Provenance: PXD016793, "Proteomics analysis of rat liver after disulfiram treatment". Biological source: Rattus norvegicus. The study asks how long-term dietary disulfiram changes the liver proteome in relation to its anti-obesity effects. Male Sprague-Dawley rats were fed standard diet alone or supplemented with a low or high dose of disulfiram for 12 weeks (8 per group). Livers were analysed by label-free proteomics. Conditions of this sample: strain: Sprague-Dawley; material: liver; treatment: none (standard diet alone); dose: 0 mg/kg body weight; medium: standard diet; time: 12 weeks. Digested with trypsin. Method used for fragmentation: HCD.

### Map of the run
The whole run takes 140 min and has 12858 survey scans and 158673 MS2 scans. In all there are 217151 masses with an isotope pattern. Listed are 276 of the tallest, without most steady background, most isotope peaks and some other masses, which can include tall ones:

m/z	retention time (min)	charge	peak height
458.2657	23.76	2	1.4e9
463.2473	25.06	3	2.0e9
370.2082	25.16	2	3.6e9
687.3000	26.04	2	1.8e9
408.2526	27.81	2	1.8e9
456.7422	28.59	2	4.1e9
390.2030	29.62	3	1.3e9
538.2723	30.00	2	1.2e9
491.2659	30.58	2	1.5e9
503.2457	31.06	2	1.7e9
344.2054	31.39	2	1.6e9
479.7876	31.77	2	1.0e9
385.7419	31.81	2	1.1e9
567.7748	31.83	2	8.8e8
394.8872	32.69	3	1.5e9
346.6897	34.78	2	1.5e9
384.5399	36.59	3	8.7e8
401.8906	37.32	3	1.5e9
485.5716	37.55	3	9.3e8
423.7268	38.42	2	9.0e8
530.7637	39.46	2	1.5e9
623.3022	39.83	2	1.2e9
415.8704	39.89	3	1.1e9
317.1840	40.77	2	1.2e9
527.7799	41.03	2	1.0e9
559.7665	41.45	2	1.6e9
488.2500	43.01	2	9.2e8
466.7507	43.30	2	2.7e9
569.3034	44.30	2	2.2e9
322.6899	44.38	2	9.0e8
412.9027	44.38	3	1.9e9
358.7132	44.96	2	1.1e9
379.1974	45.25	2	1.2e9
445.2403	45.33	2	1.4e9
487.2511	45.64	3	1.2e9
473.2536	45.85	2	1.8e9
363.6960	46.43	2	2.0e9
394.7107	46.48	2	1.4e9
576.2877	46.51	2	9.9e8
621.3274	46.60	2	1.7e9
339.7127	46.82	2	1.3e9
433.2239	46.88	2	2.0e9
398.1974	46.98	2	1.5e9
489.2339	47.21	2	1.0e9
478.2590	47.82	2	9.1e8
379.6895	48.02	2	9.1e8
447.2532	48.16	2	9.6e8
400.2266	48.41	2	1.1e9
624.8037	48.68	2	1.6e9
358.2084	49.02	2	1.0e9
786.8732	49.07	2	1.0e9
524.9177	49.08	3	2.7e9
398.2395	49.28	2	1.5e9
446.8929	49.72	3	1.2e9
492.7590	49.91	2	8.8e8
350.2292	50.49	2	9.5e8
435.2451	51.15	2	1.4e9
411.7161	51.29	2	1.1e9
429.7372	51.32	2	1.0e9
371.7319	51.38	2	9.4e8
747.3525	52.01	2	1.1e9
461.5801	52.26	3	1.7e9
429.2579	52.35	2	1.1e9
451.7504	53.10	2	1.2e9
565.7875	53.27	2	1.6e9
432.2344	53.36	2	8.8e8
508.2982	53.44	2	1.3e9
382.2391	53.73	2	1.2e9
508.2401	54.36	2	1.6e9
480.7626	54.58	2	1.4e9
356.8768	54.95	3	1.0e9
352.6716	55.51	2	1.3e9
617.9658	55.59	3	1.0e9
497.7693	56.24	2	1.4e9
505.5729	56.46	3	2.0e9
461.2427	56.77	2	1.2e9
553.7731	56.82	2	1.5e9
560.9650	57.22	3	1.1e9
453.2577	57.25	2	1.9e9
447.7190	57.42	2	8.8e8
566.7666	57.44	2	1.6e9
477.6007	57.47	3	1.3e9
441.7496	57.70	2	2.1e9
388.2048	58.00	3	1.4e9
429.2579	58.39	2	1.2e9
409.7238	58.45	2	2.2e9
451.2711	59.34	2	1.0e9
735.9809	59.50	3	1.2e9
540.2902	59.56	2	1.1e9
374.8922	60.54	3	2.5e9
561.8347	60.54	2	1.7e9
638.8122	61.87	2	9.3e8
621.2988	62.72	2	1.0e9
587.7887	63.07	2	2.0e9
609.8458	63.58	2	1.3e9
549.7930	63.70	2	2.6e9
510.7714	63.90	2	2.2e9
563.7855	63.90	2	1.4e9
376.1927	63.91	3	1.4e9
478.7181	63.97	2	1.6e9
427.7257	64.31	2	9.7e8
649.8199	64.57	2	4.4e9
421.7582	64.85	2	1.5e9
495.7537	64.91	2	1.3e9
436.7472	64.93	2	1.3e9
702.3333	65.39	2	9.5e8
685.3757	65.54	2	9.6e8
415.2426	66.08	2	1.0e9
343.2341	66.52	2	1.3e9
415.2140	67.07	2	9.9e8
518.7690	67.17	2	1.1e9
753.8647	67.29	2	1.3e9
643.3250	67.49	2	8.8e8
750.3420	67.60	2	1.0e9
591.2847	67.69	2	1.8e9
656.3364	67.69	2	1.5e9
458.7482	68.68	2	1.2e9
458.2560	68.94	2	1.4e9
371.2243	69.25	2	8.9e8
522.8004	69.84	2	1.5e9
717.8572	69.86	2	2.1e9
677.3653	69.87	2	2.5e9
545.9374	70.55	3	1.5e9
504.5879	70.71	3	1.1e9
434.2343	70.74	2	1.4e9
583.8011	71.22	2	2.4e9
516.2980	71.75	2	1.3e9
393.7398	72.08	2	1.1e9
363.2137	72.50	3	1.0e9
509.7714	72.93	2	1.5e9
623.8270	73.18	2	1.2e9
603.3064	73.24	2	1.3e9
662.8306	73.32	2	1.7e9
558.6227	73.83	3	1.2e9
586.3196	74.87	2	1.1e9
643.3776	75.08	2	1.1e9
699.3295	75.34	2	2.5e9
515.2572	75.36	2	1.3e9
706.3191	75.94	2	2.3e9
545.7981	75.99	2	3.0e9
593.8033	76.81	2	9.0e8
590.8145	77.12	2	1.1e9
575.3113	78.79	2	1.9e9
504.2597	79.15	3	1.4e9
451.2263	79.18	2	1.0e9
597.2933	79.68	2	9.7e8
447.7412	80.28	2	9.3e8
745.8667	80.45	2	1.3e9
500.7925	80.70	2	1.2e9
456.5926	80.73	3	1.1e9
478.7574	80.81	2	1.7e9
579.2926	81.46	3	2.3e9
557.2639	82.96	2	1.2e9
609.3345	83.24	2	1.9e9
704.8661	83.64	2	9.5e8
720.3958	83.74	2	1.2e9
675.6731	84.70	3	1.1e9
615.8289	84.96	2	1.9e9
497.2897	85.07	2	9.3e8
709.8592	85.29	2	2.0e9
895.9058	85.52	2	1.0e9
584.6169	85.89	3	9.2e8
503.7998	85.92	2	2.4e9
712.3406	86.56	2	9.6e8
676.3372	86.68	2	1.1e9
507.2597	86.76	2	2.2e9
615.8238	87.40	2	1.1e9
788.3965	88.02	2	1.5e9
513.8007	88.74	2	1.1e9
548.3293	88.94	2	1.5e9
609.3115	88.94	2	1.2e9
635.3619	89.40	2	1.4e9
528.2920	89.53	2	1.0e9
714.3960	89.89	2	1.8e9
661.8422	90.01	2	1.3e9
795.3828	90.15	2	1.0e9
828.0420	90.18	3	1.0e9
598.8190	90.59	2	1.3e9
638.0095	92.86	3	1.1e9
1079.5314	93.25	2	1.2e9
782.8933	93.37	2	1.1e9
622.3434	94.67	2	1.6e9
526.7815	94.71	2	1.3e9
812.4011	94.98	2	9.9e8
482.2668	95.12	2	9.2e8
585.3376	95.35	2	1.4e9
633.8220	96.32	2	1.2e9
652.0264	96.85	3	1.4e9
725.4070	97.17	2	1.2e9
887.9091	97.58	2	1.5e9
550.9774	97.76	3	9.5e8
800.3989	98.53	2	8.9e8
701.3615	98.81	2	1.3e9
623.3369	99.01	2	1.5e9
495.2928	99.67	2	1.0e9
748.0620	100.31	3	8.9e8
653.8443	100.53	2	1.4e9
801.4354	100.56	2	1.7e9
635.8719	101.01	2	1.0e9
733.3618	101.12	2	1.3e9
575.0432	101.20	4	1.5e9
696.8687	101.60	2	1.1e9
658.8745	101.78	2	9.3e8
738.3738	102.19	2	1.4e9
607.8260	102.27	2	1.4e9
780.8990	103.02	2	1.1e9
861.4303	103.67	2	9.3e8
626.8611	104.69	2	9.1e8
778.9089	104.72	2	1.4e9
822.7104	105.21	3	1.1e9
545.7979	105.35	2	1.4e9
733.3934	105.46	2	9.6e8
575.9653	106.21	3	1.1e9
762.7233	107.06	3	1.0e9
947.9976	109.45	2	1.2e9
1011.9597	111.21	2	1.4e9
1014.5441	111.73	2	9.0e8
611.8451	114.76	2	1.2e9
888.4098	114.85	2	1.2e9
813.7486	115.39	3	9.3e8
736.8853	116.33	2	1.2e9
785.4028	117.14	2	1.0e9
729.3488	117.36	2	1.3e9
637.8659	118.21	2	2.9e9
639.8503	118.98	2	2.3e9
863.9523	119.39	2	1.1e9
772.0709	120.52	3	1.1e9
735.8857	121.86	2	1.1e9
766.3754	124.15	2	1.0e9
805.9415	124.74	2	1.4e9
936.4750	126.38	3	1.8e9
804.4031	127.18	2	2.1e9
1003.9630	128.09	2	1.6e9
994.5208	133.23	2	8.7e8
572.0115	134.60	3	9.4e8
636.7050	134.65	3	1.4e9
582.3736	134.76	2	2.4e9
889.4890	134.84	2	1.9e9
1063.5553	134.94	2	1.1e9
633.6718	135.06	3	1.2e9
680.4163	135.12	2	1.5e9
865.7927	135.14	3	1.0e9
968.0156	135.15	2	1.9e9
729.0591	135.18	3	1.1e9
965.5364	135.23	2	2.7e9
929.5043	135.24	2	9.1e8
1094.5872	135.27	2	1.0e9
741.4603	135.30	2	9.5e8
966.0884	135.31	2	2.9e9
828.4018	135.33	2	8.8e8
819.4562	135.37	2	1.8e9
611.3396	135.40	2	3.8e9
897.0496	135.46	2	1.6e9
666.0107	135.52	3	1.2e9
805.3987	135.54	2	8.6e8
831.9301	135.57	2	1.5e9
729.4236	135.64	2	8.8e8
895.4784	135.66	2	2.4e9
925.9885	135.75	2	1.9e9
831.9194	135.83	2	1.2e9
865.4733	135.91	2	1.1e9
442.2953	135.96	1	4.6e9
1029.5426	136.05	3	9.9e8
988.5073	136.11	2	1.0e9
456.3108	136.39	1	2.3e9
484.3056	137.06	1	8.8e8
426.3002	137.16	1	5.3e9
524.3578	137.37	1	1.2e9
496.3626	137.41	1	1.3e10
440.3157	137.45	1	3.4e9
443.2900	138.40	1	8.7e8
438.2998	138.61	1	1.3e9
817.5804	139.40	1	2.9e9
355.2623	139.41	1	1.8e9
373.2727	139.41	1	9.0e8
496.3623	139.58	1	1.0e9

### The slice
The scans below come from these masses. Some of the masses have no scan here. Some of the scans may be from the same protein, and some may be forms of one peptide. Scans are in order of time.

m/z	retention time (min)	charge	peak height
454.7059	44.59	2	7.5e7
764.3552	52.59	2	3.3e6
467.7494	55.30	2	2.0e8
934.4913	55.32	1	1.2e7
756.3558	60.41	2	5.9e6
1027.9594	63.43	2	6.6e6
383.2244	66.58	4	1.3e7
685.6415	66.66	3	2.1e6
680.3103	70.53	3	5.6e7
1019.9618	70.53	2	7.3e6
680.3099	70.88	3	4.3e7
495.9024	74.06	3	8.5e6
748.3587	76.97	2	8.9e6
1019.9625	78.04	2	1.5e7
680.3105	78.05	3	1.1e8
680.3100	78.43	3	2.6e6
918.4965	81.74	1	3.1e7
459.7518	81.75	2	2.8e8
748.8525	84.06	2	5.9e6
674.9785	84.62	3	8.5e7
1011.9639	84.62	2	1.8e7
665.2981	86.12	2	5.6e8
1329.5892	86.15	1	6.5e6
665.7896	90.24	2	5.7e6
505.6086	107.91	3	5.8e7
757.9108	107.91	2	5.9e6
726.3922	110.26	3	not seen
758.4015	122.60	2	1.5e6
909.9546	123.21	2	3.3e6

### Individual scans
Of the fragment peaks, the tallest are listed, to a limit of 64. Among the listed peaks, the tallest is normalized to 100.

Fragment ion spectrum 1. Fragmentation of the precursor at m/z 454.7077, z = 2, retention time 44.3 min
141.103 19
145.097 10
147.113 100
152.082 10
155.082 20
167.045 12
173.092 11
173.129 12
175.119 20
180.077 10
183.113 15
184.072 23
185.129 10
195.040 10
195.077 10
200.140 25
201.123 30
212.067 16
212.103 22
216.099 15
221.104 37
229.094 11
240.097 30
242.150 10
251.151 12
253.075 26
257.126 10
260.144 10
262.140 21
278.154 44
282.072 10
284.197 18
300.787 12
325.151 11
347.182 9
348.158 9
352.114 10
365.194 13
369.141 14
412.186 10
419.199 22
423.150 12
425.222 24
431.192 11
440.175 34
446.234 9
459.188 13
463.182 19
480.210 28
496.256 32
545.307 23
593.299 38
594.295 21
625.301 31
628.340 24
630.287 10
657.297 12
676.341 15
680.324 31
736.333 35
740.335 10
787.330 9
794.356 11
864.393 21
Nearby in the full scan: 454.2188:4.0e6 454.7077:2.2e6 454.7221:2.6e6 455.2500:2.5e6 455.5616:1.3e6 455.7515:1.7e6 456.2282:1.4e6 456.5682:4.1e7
Best candidate: NNSLW[Dioxidation]DK 90%
Peaks accounted for: 147.113 [y1]; 262.140 [y2]; 480.210 [y3]; 593.299 [y4]; 680.324 [y5]; 229.094 [b2]; 463.182 [y3-NH3]; 212.067 [b2-NH3]; 412.186 [b4-NH3]

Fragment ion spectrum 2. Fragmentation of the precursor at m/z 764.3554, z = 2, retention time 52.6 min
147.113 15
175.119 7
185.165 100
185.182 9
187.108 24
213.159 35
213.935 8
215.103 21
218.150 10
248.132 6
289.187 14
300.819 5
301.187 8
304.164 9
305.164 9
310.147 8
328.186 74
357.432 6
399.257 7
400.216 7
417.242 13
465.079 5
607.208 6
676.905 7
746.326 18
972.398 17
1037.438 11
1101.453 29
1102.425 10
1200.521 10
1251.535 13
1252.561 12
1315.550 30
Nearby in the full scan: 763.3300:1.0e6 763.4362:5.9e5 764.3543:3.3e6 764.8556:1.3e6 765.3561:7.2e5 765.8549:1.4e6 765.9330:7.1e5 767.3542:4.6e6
Best candidate: LVDVEDM[Dioxidation]NYQAAK 85% / none of these 15%
Peaks accounted for: 147.113 [y1]; 218.150 [y2]; 289.187 [y3]; 417.242 [y4]; 1101.453 [y9]; 1200.521 [y10]; 1315.550 [y11]; 213.159 [b2]; 328.186 [b3]; 400.216 [y4-NH3]; 185.165 [a2]; 187.108 [internal-VD-CO]; 215.103 [internal-VD]

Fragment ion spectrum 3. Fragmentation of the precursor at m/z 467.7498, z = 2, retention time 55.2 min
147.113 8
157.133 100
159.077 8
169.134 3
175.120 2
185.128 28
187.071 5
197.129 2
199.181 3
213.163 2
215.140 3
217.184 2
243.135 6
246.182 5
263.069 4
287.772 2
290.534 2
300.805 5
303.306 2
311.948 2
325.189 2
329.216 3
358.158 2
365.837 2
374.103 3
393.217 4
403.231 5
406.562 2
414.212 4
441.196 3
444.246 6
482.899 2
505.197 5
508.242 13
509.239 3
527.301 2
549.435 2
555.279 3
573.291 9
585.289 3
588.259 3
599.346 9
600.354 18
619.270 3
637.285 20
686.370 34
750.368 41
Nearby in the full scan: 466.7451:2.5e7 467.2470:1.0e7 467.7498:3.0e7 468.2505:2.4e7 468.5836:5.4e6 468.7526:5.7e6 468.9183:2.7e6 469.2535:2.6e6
Best candidate: AILEDM[Oxidation]VK 99%
Peaks accounted for: 147.113 [y1]; 246.182 [y2]; 393.217 [y3]; 508.242 [y4]; 637.285 [y5]; 750.368 [y6]; 185.128 [b2]; 329.216 [y3-CH4SO]; 444.246 [y4-CH4SO]; 573.291 [y5-CH4SO]; 619.270 [y5-H2O]; 686.370 [y6-CH4SO]; 157.133 [a2]; 215.140 [internal-LE-CO]; 243.135 [internal-LE]; 263.069 [internal-DM[Oxidation]]; 358.158 [internal-LED]; 505.197 [internal-LEDM[Oxidation]]

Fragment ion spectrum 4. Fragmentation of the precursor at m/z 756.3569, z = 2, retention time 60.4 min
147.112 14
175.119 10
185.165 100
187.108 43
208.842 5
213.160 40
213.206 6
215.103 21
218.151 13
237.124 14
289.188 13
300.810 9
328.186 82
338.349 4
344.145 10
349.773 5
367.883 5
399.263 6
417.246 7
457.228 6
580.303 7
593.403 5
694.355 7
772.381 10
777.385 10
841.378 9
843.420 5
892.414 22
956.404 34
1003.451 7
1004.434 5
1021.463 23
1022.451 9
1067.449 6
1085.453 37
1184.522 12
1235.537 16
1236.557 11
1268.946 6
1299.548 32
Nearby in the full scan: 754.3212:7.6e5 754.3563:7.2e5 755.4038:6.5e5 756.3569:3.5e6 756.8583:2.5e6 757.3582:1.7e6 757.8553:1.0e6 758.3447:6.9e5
Compared with scan 2, the neutral mass is about 16.00 Da lighter. The peaks in common include scan 2's b2, b3, y1, y2, y3 and y4. Shifted by that mass: scan 2's y9 to 1085.453, y10 to 1184.522, y11 to 1299.548.
Best candidate: LVDVEDM[Oxidation]NYQAAK 99%
Peaks accounted for: 147.112 [y1]; 218.151 [y2]; 289.188 [y3]; 417.246 [y4]; 580.303 [y5]; 694.355 [y6]; 841.378 [y7]; 956.404 [y8]; 1085.453 [y9]; 1184.522 [y10]; 1299.548 [y11]; 213.160 [b2]; 328.186 [b3]; 777.385 [y7-CH4SO]; 892.414 [y8-CH4SO]; 1021.463 [y9-CH4SO]; 1067.449 [y9-H2O]; 185.165 [a2]; 187.108 [internal-VD-CO]; 215.103 [internal-VD]; 344.145 [internal-DVE]

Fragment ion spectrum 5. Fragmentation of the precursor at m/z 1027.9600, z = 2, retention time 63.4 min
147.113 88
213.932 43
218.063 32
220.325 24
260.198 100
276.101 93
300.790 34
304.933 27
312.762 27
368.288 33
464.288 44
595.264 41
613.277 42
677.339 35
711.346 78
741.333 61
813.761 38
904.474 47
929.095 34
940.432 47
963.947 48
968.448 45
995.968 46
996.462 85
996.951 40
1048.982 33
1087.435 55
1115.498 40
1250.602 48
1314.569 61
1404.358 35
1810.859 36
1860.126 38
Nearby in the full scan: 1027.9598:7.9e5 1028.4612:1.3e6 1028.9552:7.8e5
Best candidate: GAM[Oxidation]VTHQNIM[Oxidation]NDC[Carbamidomethyl]SGFIK 99%
Peaks accounted for: 147.113 [y1]; 260.198 [y2]; 464.288 [y4]; 711.346 [y6]; 940.432 [y8]; 1087.435 [y9]; 1314.569 [y11]; 963.947 [y16 2+]; 276.101 [b3]; 613.277 [b6]; 741.333 [b7]; 968.448 [b9]; 1115.498 [b10]; 595.264 [b6-H2O]; 677.339 [b7-CH4SO]

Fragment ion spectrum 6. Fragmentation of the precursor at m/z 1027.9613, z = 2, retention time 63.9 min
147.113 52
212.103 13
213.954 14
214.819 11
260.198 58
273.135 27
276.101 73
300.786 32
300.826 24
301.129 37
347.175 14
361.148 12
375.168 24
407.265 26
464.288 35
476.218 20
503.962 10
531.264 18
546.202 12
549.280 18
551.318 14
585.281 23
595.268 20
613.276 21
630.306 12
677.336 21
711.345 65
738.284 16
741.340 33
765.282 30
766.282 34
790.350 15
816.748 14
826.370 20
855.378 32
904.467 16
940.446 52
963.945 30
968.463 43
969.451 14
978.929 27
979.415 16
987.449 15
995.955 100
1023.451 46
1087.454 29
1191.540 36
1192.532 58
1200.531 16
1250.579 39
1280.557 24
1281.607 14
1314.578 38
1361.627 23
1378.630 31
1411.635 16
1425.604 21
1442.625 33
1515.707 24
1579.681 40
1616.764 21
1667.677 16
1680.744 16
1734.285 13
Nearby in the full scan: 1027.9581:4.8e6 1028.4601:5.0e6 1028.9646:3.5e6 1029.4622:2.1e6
The same precursor as scan 5. The peaks in common include that scan's b9, y1, y2, y4, y6, y9, y11 and y16 2+.
Best candidate: GAM[Oxidation]VTHQNIM[Oxidation]NDC[Carbamidomethyl]SGFIK 99%
Peaks accounted for: 147.113 [y1]; 260.198 [y2]; 407.265 [y3]; 464.288 [y4]; 551.318 [y5]; 711.345 [y6]; 826.370 [y7]; 1087.454 [y9]; 1200.531 [y10]; 1314.578 [y11]; 1442.625 [y12]; 1579.681 [y13]; 790.350 [y13 2+]; 1680.744 [y14]; 963.945 [y16 2+]; 276.101 [b3]; 375.168 [b4]; 476.218 [b5]; 613.276 [b6]; 741.340 [b7]; 855.378 [b8]; 968.463 [b9]; 1023.451 [y9-CH4SO]; 1250.579 [y11-CH4SO]; 1425.604 [y12-NH3]; 1515.707 [y13-CH4SO]; 212.103 [b3-CH4SO]; 549.280 [b6-CH4SO]; 595.268 [b6-H2O]; 677.336 [b7-CH4SO]; 904.467 [b9-CH4SO]; 347.175 [a4]; 585.281 [a6]; 995.955 [precursor-CH4SO 2+]

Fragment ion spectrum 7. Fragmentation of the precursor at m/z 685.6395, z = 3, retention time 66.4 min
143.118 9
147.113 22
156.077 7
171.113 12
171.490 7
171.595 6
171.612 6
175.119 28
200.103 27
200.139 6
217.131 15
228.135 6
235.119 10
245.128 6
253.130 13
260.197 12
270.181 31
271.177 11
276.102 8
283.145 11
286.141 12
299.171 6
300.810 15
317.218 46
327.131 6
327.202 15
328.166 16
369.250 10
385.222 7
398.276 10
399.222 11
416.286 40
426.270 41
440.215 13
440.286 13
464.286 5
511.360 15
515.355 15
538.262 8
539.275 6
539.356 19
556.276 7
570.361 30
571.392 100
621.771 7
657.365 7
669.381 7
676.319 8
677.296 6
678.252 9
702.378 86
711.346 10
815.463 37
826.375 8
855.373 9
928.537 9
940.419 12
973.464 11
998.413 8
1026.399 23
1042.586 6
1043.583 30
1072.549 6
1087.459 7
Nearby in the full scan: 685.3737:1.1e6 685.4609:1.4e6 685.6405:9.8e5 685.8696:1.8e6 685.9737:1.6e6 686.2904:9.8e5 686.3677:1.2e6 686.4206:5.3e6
The same neutral mass as scan 5, at another charge, but 3 min later. Recurring here: scan 5's b3, y1, y2, y4, y6 and y8.
Best candidate: GAM[Oxidation]VTHQNIM[Oxidation]NDC[Carbamidomethyl]SGFIK 90%
Peaks accounted for: 147.113 [y1]; 260.197 [y2]; 464.286 [y4]; 711.346 [y6]; 826.375 [y7]; 940.419 [y8]; 1087.459 [y9]; 276.102 [b3]; 855.373 [b8]
Probably co-isolated: GAAQNIIPASTGAAK [z=2] - 200.103 [b3]; 702.378 [y8]; 815.463 [y9]; 1042.586 [y11]

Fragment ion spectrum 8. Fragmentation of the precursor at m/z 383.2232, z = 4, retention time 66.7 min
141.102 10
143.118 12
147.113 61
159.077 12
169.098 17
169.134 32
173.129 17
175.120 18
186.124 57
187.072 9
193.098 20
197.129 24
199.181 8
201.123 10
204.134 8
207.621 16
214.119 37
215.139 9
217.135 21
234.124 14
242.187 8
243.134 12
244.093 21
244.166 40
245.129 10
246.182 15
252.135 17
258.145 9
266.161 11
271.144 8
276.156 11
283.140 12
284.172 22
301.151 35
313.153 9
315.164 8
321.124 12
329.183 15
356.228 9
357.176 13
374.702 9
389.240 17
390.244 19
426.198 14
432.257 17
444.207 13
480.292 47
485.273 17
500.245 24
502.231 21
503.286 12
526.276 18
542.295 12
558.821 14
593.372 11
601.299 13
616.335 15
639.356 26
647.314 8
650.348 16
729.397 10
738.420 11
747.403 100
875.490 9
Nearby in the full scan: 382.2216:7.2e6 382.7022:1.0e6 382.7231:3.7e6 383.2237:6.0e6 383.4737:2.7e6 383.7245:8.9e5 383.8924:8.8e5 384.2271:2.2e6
Best candidate: LGKN[Deamidated]AGLKPFEQVK 95%
Peaks accounted for: 147.113 [y1]; 246.182 [y2]; 503.286 [y4]; 650.348 [y5]; 747.403 [y6]; 875.490 [y7]; 558.821 [y10 2+]; 616.335 [y11 2+]; 207.621 [b4 2+]; 485.273 [b5]; 542.295 [b6]; 356.228 [y3-H2O]; 729.397 [y6-H2O]; 141.102 [b3-H2O 2+]; 432.257 [b9-NH3 2+]; 143.118 [a2]; 244.093 [internal-N[Deamidated]AG]; 301.151 [internal-GKN[Deamidated]]; 315.164 [internal-KN[Deamidated]A]; 357.176 [internal-EQV]; 502.231 [internal-PFEQ]; 601.299 [internal-PFEQV]

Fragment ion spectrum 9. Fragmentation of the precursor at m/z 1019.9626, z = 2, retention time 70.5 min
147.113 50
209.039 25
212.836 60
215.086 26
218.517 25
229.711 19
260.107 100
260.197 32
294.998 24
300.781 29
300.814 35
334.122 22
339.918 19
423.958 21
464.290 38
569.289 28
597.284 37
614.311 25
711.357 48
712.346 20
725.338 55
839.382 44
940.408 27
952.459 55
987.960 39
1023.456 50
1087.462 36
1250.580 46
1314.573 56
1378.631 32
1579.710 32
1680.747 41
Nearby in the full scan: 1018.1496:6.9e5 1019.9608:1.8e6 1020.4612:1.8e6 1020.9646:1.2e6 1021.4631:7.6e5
Against scan 7, the neutral mass is about 15.99 Da lighter. Shared peaks include that scan's y1, y2, y4, y6, y8 and y9. Moved by the same mass: scan 7's b8 to 839.382.
Best candidate: GAMVTHQNIM[Oxidation]NDC[Carbamidomethyl]SGFIK 99%
Peaks accounted for: 147.113 [y1]; 260.197 [y2]; 464.290 [y4]; 711.357 [y6]; 940.408 [y8]; 1087.462 [y9]; 1314.573 [y11]; 1579.710 [y13]; 1680.747 [y14]; 260.107 [b3]; 597.284 [b6]; 725.338 [b7]; 839.382 [b8]; 952.459 [b9]; 1023.456 [y9-CH4SO]; 1250.580 [y11-CH4SO]; 569.289 [a6]; 987.960 [precursor-CH4SO 2+]

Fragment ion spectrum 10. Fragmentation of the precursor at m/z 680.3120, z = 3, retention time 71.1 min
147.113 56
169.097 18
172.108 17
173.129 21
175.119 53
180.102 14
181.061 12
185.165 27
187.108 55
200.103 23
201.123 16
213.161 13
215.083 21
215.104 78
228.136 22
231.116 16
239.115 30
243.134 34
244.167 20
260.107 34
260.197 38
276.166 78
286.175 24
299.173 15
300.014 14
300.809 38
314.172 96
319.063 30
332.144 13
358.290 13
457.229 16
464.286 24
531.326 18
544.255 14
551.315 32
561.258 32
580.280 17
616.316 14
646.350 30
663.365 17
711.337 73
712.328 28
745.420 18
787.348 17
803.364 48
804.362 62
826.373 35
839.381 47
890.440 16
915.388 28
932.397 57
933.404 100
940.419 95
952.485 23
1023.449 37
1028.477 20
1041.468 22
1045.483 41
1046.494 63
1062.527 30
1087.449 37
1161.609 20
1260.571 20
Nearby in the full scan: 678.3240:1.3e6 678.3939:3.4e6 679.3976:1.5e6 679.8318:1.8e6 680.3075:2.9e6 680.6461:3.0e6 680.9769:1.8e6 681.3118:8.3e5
The same neutral mass as scan 9, in a different charge state. Recurring here: scan 9's b3, b8, y1, y2, y4, y8 and y9.
Best candidate: GAMVTHQNIM[Oxidation]NDC[Carbamidomethyl]SGFIK 99%
Peaks accounted for: 147.113 [y1]; 260.197 [y2]; 464.286 [y4]; 551.315 [y5]; 276.166 [y5 2+]; 711.337 [y6]; 826.373 [y7]; 940.419 [y8]; 1087.449 [y9]; 260.107 [b3]; 839.381 [b8]; 1023.449 [y9-CH4SO]

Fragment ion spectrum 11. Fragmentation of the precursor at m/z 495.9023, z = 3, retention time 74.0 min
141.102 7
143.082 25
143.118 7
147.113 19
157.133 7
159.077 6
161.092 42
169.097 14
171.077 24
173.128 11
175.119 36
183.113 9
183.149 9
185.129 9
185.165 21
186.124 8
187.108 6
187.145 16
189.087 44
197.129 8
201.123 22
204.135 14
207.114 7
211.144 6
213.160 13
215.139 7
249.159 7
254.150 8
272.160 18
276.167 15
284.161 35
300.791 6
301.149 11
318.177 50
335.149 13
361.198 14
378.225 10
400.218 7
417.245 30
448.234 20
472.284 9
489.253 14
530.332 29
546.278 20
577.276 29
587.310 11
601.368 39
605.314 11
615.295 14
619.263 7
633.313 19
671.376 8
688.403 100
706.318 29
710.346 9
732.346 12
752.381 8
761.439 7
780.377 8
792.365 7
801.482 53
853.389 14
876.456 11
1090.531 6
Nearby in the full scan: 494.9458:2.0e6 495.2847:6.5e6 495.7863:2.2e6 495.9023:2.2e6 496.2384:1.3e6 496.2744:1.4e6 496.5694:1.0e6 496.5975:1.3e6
Best candidate: RGFQGSFEELC[Carbamidomethyl]R 99%
Peaks accounted for: 175.119 [y1]; 335.149 [y2]; 448.234 [y3]; 577.276 [y4]; 706.318 [y5]; 853.389 [y6]; 361.198 [b3]; 489.253 [b4]; 546.278 [b5]; 633.313 [b6]; 780.377 [b7]; 615.295 [b6-H2O]; 605.314 [a6]; 752.381 [a7]

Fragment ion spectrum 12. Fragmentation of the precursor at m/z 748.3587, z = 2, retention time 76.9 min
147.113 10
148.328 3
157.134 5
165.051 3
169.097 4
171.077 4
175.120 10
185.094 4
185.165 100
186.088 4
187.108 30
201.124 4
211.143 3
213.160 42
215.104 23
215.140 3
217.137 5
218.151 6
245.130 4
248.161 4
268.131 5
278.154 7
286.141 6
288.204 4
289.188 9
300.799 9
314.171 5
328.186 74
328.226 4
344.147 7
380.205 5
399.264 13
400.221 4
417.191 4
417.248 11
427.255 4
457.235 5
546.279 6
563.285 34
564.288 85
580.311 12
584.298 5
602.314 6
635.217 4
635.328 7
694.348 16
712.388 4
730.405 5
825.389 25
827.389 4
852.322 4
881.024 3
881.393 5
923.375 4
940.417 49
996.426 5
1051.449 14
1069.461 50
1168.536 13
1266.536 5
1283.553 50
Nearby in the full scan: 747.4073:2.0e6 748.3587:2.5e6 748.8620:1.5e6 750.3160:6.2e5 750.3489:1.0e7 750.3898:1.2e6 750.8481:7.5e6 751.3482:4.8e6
Compared with scan 4, this peptide measures about 16.00 Da lighter. The peaks in common include that scan's b2, b3, y1, y2, y3, y4, y5 and y6. Shifted by that mass: scan 4's y7 to 825.389, y8 to 940.417, y9 to 1069.461, y10 to 1168.536, y11 to 1283.553.
Best candidate: LVDVEDMNYQAAK 99%
Peaks accounted for: 147.113 [y1]; 218.151 [y2]; 289.188 [y3]; 417.248 [y4]; 580.311 [y5]; 694.348 [y6]; 825.389 [y7]; 940.417 [y8]; 1069.461 [y9]; 1168.536 [y10]; 1283.553 [y11]; 213.160 [b2]; 328.186 [b3]; 427.255 [b4]; 201.124 [y2-NH3]; 400.221 [y4-NH3]; 563.285 [y5-NH3]; 923.375 [y8-NH3]; 1051.449 [y9-H2O]; 1266.536 [y11-NH3]; 185.165 [a2]; 399.264 [a4]; 187.108 [internal-VD-CO]; 215.104 [internal-VD]; 314.171 [internal-VDV]; 344.147 [internal-DVE]

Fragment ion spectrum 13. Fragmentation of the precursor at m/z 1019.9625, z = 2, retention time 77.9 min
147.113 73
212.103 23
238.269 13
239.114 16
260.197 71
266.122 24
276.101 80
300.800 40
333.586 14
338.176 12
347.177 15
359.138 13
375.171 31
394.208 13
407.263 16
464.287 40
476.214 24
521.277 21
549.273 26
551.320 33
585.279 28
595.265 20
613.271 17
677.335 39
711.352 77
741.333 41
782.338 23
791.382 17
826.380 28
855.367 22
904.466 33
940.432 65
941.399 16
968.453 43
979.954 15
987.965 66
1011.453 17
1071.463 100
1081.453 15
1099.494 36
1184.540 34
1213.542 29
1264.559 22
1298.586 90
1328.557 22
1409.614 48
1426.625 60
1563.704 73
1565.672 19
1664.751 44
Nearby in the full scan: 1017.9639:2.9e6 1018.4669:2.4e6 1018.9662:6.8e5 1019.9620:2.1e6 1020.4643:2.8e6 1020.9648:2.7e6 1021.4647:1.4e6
Same precursor as scan 9, but 7 min later. A modification may sit on another residue here, which would move the fragments between the two sites. The peaks in common include scan 9's y1, y2, y4 and y6.
Best candidate: GAM[Oxidation]VTHQNIMNDC[Carbamidomethyl]SGFIK 99%
Peaks accounted for: 147.113 [y1]; 260.197 [y2]; 407.263 [y3]; 464.287 [y4]; 551.320 [y5]; 711.352 [y6]; 826.380 [y7]; 940.432 [y8]; 1071.463 [y9]; 1184.540 [y10]; 1298.586 [y11]; 1426.625 [y12]; 1563.704 [y13]; 1664.751 [y14]; 276.101 [b3]; 375.171 [b4]; 476.214 [b5]; 613.271 [b6]; 741.333 [b7]; 855.367 [b8]; 968.453 [b9]; 1099.494 [b10]; 1213.542 [b11]; 1328.557 [b12]; 1409.614 [y12-NH3]; 212.103 [b3-CH4SO]; 549.273 [b6-CH4SO]; 595.265 [b6-H2O]; 677.335 [b7-CH4SO]; 791.382 [b8-CH4SO]; 904.466 [b9-CH4SO]; 347.177 [a4]; 585.279 [a6]; 987.965 [precursor-CH4SO 2+]; 1011.453 [precursor-NH3 2+]; 239.114 [internal-TH]; 266.122 [internal-HQ]

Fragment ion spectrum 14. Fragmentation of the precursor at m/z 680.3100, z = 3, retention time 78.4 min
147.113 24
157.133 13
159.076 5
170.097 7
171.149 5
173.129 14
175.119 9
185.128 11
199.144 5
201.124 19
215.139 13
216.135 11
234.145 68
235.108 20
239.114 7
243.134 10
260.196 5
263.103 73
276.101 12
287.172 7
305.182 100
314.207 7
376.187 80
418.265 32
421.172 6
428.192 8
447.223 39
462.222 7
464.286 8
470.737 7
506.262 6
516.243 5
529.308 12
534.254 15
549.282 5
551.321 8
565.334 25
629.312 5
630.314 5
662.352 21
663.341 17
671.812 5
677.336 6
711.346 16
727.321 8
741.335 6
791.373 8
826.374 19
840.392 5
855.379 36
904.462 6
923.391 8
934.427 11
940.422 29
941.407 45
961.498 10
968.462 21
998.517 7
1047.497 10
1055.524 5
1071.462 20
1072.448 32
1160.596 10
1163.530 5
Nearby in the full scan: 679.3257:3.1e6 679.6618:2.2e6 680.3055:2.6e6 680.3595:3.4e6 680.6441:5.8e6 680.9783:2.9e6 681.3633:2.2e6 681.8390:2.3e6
The same neutral mass as scan 13, at another charge and at about the same time. Shared peaks include that scan's y1, y2, y4, y5, y6, y7, y8 and y9.
Best candidate: GAM[Oxidation]VTHQNIMNDC[Carbamidomethyl]SGFIK 99%
Peaks accounted for: 147.113 [y1]; 260.196 [y2]; 464.286 [y4]; 551.321 [y5]; 711.346 [y6]; 826.374 [y7]; 940.422 [y8]; 1071.462 [y9]; 276.101 [b3]; 741.335 [b7]; 855.379 [b8]; 428.192 [b8 2+]; 968.462 [b9]; 923.391 [y8-NH3]; 549.282 [b6-CH4SO]; 677.336 [b7-CH4SO]; 904.462 [b9-CH4SO]

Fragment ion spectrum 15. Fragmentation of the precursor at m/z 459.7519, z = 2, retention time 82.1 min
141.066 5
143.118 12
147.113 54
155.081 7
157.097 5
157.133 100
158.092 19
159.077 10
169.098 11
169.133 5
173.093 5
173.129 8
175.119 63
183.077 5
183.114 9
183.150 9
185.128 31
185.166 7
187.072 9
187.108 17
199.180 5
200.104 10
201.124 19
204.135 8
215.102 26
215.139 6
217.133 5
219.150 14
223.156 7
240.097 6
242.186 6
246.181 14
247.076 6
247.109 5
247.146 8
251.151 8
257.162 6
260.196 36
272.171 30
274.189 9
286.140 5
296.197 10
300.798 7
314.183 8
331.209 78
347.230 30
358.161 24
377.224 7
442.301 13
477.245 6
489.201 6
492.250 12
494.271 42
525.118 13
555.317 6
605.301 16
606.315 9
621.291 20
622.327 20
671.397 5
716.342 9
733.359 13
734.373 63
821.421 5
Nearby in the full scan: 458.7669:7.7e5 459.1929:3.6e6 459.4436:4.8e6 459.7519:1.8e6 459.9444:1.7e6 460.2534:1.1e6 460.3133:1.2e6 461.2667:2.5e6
Against scan 3, this peptide measures about 16.00 Da lighter. Recurring here: scan 3's b2, y1 and y2. Shifted by that mass: scan 3's y3 to 377.224, y4 to 492.250, y5 to 621.291, y6 to 734.373.
Best candidate: AILEDMVK 99%
Peaks accounted for: 147.113 [y1]; 246.181 [y2]; 377.224 [y3]; 492.250 [y4]; 621.291 [y5]; 734.373 [y6]; 185.128 [b2]; 157.133 [a2]; 358.161 [internal-LED]; 489.201 [internal-LEDM]

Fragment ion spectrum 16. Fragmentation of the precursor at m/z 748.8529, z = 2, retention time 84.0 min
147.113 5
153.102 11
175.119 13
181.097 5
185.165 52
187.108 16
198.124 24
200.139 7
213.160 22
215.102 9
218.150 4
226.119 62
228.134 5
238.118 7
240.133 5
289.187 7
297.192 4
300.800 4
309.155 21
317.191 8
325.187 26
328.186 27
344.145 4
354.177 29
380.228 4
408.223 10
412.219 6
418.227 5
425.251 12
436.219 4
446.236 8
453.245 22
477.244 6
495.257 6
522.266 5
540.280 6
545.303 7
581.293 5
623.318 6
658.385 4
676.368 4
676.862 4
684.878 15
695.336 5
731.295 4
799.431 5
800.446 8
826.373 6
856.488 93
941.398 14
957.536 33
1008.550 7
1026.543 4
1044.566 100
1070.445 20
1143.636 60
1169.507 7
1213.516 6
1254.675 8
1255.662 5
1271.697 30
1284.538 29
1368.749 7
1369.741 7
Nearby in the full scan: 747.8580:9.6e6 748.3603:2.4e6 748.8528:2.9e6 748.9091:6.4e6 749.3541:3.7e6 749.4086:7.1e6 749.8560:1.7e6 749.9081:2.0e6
Relative to scan 12, this peptide measures about 0.99 Da heavier. Recurring here: scan 12's b2, b3, y1, y2 and y3. Shifted by that mass: that scan's y4 to 418.227, y5 to 581.293, y6 to 695.336, y7 to 826.373, y8 to 941.398.
Best candidate: LVDVEDMNYQ[Deamidated]AAK 99%
Peaks accounted for: 147.113 [y1]; 218.150 [y2]; 289.187 [y3]; 418.227 [y4]; 581.293 [y5]; 695.336 [y6]; 826.373 [y7]; 941.398 [y8]; 1070.445 [y9]; 1169.507 [y10]; 1284.538 [y11]; 213.160 [b2]; 328.186 [b3]; 200.139 [y2-H2O]; 185.165 [a2]; 344.145 [internal-DVE]

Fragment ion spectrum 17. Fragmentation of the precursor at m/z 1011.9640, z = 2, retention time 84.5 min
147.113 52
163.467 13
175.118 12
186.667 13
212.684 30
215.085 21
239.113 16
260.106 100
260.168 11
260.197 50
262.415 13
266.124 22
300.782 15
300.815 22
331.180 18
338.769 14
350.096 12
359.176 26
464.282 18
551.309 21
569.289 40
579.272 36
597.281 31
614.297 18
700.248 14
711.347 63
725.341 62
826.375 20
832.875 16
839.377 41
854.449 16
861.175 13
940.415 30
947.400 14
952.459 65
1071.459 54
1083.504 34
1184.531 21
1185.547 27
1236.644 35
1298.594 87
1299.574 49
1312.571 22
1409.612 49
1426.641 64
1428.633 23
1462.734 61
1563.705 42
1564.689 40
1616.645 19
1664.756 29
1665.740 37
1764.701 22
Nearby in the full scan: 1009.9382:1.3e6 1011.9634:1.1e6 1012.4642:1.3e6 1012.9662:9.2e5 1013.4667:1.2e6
Compared with scan 14, this peptide measures about 15.99 Da lighter. The peaks in common include scan 14's y1, y2, y4, y5, y6, y7, y8 and y9. Shifted by that mass: that scan's b3 to 260.106, b7 to 725.341, b8 to 839.377, b9 to 952.459.
Best candidate: GAMVTHQNIMNDC[Carbamidomethyl]SGFIK 99%
Peaks accounted for: 147.113 [y1]; 260.197 [y2]; 464.282 [y4]; 551.309 [y5]; 711.347 [y6]; 826.375 [y7]; 940.415 [y8]; 1071.459 [y9]; 1184.531 [y10]; 1298.594 [y11]; 1426.641 [y12]; 1563.705 [y13]; 1664.756 [y14]; 832.875 [y14 2+]; 260.106 [b3]; 359.176 [b4]; 597.281 [b6]; 725.341 [b7]; 839.377 [b8]; 952.459 [b9]; 1083.504 [b10]; 1312.571 [b12]; 1616.645 [b15]; 1409.612 [y12-NH3]; 579.272 [b6-H2O]; 331.180 [a4]; 239.113 [internal-TH]; 266.124 [internal-HQ]

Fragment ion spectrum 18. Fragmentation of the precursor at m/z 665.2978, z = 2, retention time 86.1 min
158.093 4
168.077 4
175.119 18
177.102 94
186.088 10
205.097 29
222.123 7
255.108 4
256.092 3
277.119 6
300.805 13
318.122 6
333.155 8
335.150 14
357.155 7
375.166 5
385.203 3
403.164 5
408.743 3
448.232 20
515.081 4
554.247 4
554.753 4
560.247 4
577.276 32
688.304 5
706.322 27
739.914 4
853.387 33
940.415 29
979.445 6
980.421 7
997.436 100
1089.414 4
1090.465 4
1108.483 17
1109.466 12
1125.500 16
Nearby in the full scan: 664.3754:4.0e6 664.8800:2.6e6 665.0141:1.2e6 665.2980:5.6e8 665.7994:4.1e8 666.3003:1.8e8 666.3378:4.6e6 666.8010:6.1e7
Against scan 11, the neutral mass is about 156.10 Da lighter. Shared peaks include scan 11's y1, y2, y3, y4, y5 and y6. Moved by the same mass: that scan's b3 to 205.097 (b2 here), b4 to 333.155 (b3 here).
Best candidate: GFQGSFEELC[Carbamidomethyl]R 99%
Peaks accounted for: 175.119 [y1]; 335.150 [y2]; 448.232 [y3]; 577.276 [y4]; 706.322 [y5]; 853.387 [y6]; 940.415 [y7]; 997.436 [y8]; 1125.500 [y9]; 205.097 [b2]; 333.155 [b3]; 158.093 [y1-NH3]; 318.122 [y2-NH3]; 560.247 [y4-NH3]; 688.304 [y5-H2O]; 980.421 [y8-NH3]; 1108.483 [y9-NH3]; 554.247 [y9-H2O 2+]; 177.102 [a2]; 186.088 [internal-QG]; 277.119 [internal-FE]; 403.164 [internal-ELC[Carbamidomethyl]]; 554.753 [y9-H2O 2+ 13C]

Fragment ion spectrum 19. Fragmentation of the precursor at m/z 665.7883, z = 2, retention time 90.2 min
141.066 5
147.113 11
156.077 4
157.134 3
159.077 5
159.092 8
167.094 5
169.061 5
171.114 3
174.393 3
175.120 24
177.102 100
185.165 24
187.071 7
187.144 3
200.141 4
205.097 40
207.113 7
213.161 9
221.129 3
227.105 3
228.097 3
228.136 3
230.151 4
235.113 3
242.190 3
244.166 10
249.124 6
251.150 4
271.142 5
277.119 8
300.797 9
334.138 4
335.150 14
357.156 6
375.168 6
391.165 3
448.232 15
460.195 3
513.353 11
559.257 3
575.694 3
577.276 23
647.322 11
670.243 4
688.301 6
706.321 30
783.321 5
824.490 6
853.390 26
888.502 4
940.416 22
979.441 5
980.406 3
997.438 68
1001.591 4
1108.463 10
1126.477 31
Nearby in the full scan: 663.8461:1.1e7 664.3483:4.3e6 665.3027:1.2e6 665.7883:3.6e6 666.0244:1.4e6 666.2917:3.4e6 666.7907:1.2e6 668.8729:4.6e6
Relative to scan 18, the neutral mass is about 0.98 Da heavier. Recurring here: scan 18's y1, y2, y3, y4, y5, y6, y7 and y8. Shifted by that mass: that scan's b3 to 334.138, y9 to 1126.477.
Best candidate: GFQ[Deamidated]GSFEELC[Carbamidomethyl]R 99%
Peaks accounted for: 175.120 [y1]; 335.150 [y2]; 448.232 [y3]; 577.276 [y4]; 706.321 [y5]; 853.390 [y6]; 940.416 [y7]; 997.438 [y8]; 1126.477 [y9]; 205.097 [b2]; 334.138 [b3]; 391.165 [b4]; 559.257 [y4-H2O]; 688.301 [y5-H2O]; 979.441 [y8-H2O]; 980.406 [y8-NH3]; 1108.463 [y9-H2O]; 177.102 [a2]; 159.077 [internal-Q[Deamidated]G-CO]; 187.071 [internal-Q[Deamidated]G]; 249.124 [internal-FQ[Deamidated]-CO]; 277.119 [internal-FQ[Deamidated]]

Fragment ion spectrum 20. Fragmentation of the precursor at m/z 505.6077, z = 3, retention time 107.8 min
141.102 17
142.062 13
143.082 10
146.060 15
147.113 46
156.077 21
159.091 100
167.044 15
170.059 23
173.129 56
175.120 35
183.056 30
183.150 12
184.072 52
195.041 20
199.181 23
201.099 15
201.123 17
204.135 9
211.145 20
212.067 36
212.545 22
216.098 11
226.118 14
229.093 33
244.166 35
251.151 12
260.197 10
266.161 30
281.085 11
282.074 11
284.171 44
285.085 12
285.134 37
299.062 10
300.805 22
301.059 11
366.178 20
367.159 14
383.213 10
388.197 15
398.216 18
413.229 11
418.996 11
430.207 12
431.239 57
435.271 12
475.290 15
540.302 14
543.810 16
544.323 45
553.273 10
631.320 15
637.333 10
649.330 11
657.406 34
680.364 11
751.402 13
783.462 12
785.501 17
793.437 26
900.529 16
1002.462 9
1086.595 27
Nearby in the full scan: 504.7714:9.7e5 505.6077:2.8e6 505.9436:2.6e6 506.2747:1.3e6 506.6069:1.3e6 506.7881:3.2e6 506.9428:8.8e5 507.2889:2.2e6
Best candidate: NNSLWDKLIFHK 99%
Peaks accounted for: 147.113 [y1]; 284.171 [y2]; 431.239 [y3]; 544.323 [y4]; 657.406 [y5]; 785.501 [y6]; 900.529 [y7]; 543.810 [y8 2+]; 229.093 [b2]; 266.161 [y2-H2O]; 413.229 [y3-H2O]; 212.067 [b2-NH3]; 201.099 [a2]; 398.216 [internal-IFH]; 430.207 [internal-WDK]; 159.091 [imm. W]

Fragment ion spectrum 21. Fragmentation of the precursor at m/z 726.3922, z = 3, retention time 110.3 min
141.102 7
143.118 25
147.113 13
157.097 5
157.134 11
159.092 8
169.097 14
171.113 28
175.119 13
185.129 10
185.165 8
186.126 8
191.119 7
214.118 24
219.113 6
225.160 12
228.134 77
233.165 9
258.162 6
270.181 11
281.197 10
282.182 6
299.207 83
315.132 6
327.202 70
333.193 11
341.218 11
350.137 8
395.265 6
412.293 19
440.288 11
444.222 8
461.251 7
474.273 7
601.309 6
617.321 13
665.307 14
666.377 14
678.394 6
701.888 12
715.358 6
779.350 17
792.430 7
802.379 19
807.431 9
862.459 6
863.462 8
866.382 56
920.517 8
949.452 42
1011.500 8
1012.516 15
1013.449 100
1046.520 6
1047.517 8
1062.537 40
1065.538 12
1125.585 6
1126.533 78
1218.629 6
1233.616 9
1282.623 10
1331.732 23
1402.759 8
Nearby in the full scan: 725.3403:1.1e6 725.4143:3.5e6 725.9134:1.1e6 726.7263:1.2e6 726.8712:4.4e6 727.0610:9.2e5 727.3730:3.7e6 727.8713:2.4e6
Best candidate: LAQGEYIAPEK[Carbamidomethyl]IENIYLR 35% / none of these 65%
Peaks accounted for: 175.119 [y1]; 678.394 [y5]; 807.431 [y6]; 920.517 [y7]; 1331.732 [y10]; 666.377 [y10 2+]; 1402.759 [y11]; 701.888 [y11 2+]; 185.129 [b2]; 157.134 [a2]

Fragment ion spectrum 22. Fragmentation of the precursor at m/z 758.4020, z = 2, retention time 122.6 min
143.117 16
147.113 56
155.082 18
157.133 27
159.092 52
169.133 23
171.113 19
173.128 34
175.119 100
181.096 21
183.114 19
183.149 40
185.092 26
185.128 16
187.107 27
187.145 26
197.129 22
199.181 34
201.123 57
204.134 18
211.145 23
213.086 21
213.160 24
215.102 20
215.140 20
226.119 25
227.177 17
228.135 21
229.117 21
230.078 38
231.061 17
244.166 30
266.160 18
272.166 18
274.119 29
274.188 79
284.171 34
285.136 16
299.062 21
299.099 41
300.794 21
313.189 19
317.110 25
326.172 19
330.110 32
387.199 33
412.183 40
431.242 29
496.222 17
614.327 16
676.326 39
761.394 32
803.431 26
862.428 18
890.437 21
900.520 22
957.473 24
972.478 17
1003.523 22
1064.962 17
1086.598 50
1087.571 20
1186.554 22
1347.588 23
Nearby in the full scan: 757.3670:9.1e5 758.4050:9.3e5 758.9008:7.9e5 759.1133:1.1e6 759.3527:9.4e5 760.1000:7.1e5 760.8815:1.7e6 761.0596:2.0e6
Compared with scan 20, the neutral mass is about 0.99 Da heavier. The peaks in common include that scan's y1, y2, y3 and y7. Moved by the same mass: scan 20's b2 to 230.078.
Best candidate: N[Deamidated]NSLWDKLIFHK 55% / NN[Deamidated]SLWDKLIFHK 45%
Peaks accounted for (top candidate): 147.113 [y1]; 284.171 [y2]; 431.242 [y3]; 900.520 [y7]; 1086.598 [y8]; 230.078 [b2]; 317.110 [b3]; 972.478 [b8]; 266.160 [y2-H2O]; 299.099 [b3-H2O]; 412.183 [b4-H2O]; 159.092 [imm. W]

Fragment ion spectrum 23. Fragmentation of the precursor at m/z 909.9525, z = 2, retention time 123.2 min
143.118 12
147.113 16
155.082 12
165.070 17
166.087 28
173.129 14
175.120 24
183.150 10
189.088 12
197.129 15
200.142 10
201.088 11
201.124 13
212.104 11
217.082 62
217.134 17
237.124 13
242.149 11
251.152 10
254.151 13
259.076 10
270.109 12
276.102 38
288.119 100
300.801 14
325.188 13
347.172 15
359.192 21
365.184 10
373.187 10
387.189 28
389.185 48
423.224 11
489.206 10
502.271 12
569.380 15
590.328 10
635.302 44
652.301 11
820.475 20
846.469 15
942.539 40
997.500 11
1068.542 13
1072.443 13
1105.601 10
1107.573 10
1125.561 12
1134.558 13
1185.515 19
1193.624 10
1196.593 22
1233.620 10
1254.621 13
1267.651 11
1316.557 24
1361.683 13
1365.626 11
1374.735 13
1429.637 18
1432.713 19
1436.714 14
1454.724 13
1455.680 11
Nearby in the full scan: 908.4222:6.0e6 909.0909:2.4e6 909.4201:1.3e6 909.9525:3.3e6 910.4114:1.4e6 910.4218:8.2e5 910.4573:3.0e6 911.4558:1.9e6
Best candidate: SEAVAQVFVHGESLQAF 99%
Peaks accounted for: 166.087 [y1]; 237.124 [y2]; 365.184 [y3]; 1134.558 [y10]; 1233.620 [y11]; 1361.683 [y12]; 1432.713 [y13]; 217.082 [b2]; 288.119 [b3]; 387.189 [b4]; 1068.542 [b10]; 1125.561 [b11]; 1254.621 [b12]; 1454.724 [b14]; 347.172 [y3-H2O]; 270.109 [b3-H2O]; 1107.573 [b11-H2O]; 1436.714 [b14-H2O]; 189.088 [a2]; 359.192 [a4]; 242.149 [internal-AVA]

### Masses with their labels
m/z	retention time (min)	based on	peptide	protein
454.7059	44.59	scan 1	NNSLW[Dioxidation]DK	Acsl1
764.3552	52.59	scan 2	LVDVEDM[Dioxidation]NYQAAK	Acsl1
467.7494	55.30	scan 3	AILEDM[Oxidation]VK	Acsl1
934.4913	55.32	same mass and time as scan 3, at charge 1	AILEDM[Oxidation]VK	Acsl1
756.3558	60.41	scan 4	LVDVEDM[Oxidation]NYQAAK	Acsl1
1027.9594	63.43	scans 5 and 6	GAM[Oxidation]VTHQNIM[Oxidation]NDC[Carbamidomethyl]SGFIK	Acsl1
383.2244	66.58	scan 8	LGKN[Deamidated]AGLKPFEQVK	Acsl1
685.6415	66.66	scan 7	GAM[Oxidation]VTHQNIM[Oxidation]NDC[Carbamidomethyl]SGFIK	Acsl1
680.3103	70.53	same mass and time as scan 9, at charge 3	GAMVTHQNIM[Oxidation]NDC[Carbamidomethyl]SGFIK	Acsl1
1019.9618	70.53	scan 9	GAMVTHQNIM[Oxidation]NDC[Carbamidomethyl]SGFIK	Acsl1
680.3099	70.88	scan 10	GAMVTHQNIM[Oxidation]NDC[Carbamidomethyl]SGFIK	Acsl1
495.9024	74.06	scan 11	RGFQGSFEELC[Carbamidomethyl]R	Acsl1
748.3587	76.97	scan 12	LVDVEDMNYQAAK	Acsl1
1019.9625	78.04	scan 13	GAM[Oxidation]VTHQNIMNDC[Carbamidomethyl]SGFIK	Acsl1
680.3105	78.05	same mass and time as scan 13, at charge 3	GAM[Oxidation]VTHQNIMNDC[Carbamidomethyl]SGFIK	Acsl1
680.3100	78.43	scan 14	GAM[Oxidation]VTHQNIMNDC[Carbamidomethyl]SGFIK	Acsl1
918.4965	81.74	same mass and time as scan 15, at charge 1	AILEDMVK	Acsl1
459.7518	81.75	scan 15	AILEDMVK	Acsl1
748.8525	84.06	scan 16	LVDVEDMNYQ[Deamidated]AAK	Acsl1
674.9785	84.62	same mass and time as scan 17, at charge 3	GAMVTHQNIMNDC[Carbamidomethyl]SGFIK	Acsl1
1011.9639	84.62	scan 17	GAMVTHQNIMNDC[Carbamidomethyl]SGFIK	Acsl1
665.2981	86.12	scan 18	GFQGSFEELC[Carbamidomethyl]R	Acsl1
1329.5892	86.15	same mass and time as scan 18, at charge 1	GFQGSFEELC[Carbamidomethyl]R	Acsl1
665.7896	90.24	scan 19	GFQ[Deamidated]GSFEELC[Carbamidomethyl]R	Acsl1
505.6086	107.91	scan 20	NNSLWDKLIFHK	Acsl1
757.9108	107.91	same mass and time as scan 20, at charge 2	NNSLWDKLIFHK	Acsl1
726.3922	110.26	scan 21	LAQGEYIAPEK[Carbamidomethyl]IENIYLR (only a guess)	Acsl1, if the peptide is right
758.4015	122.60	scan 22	N[Deamidated]NSLWDKLIFHK (site uncertain)	Acsl1
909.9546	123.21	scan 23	SEAVAQVFVHGESLQAF	Acsl1

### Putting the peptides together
- Scans 1, 2, 3, 4, 5, 6, 7, 8, 9, 10, 11, 12, 13, 14, 15, 16, 17, 18, 19, 20, 22 and 23: 9 peptides of Long-chain-fatty-acid--CoA ligase 1 (Acsl1, P18163). These scans cover residues 286-303, 409-420, 492-504, 581-597, 616-627 and 634-655 of its 699 residues. Scan 21 may belong here too.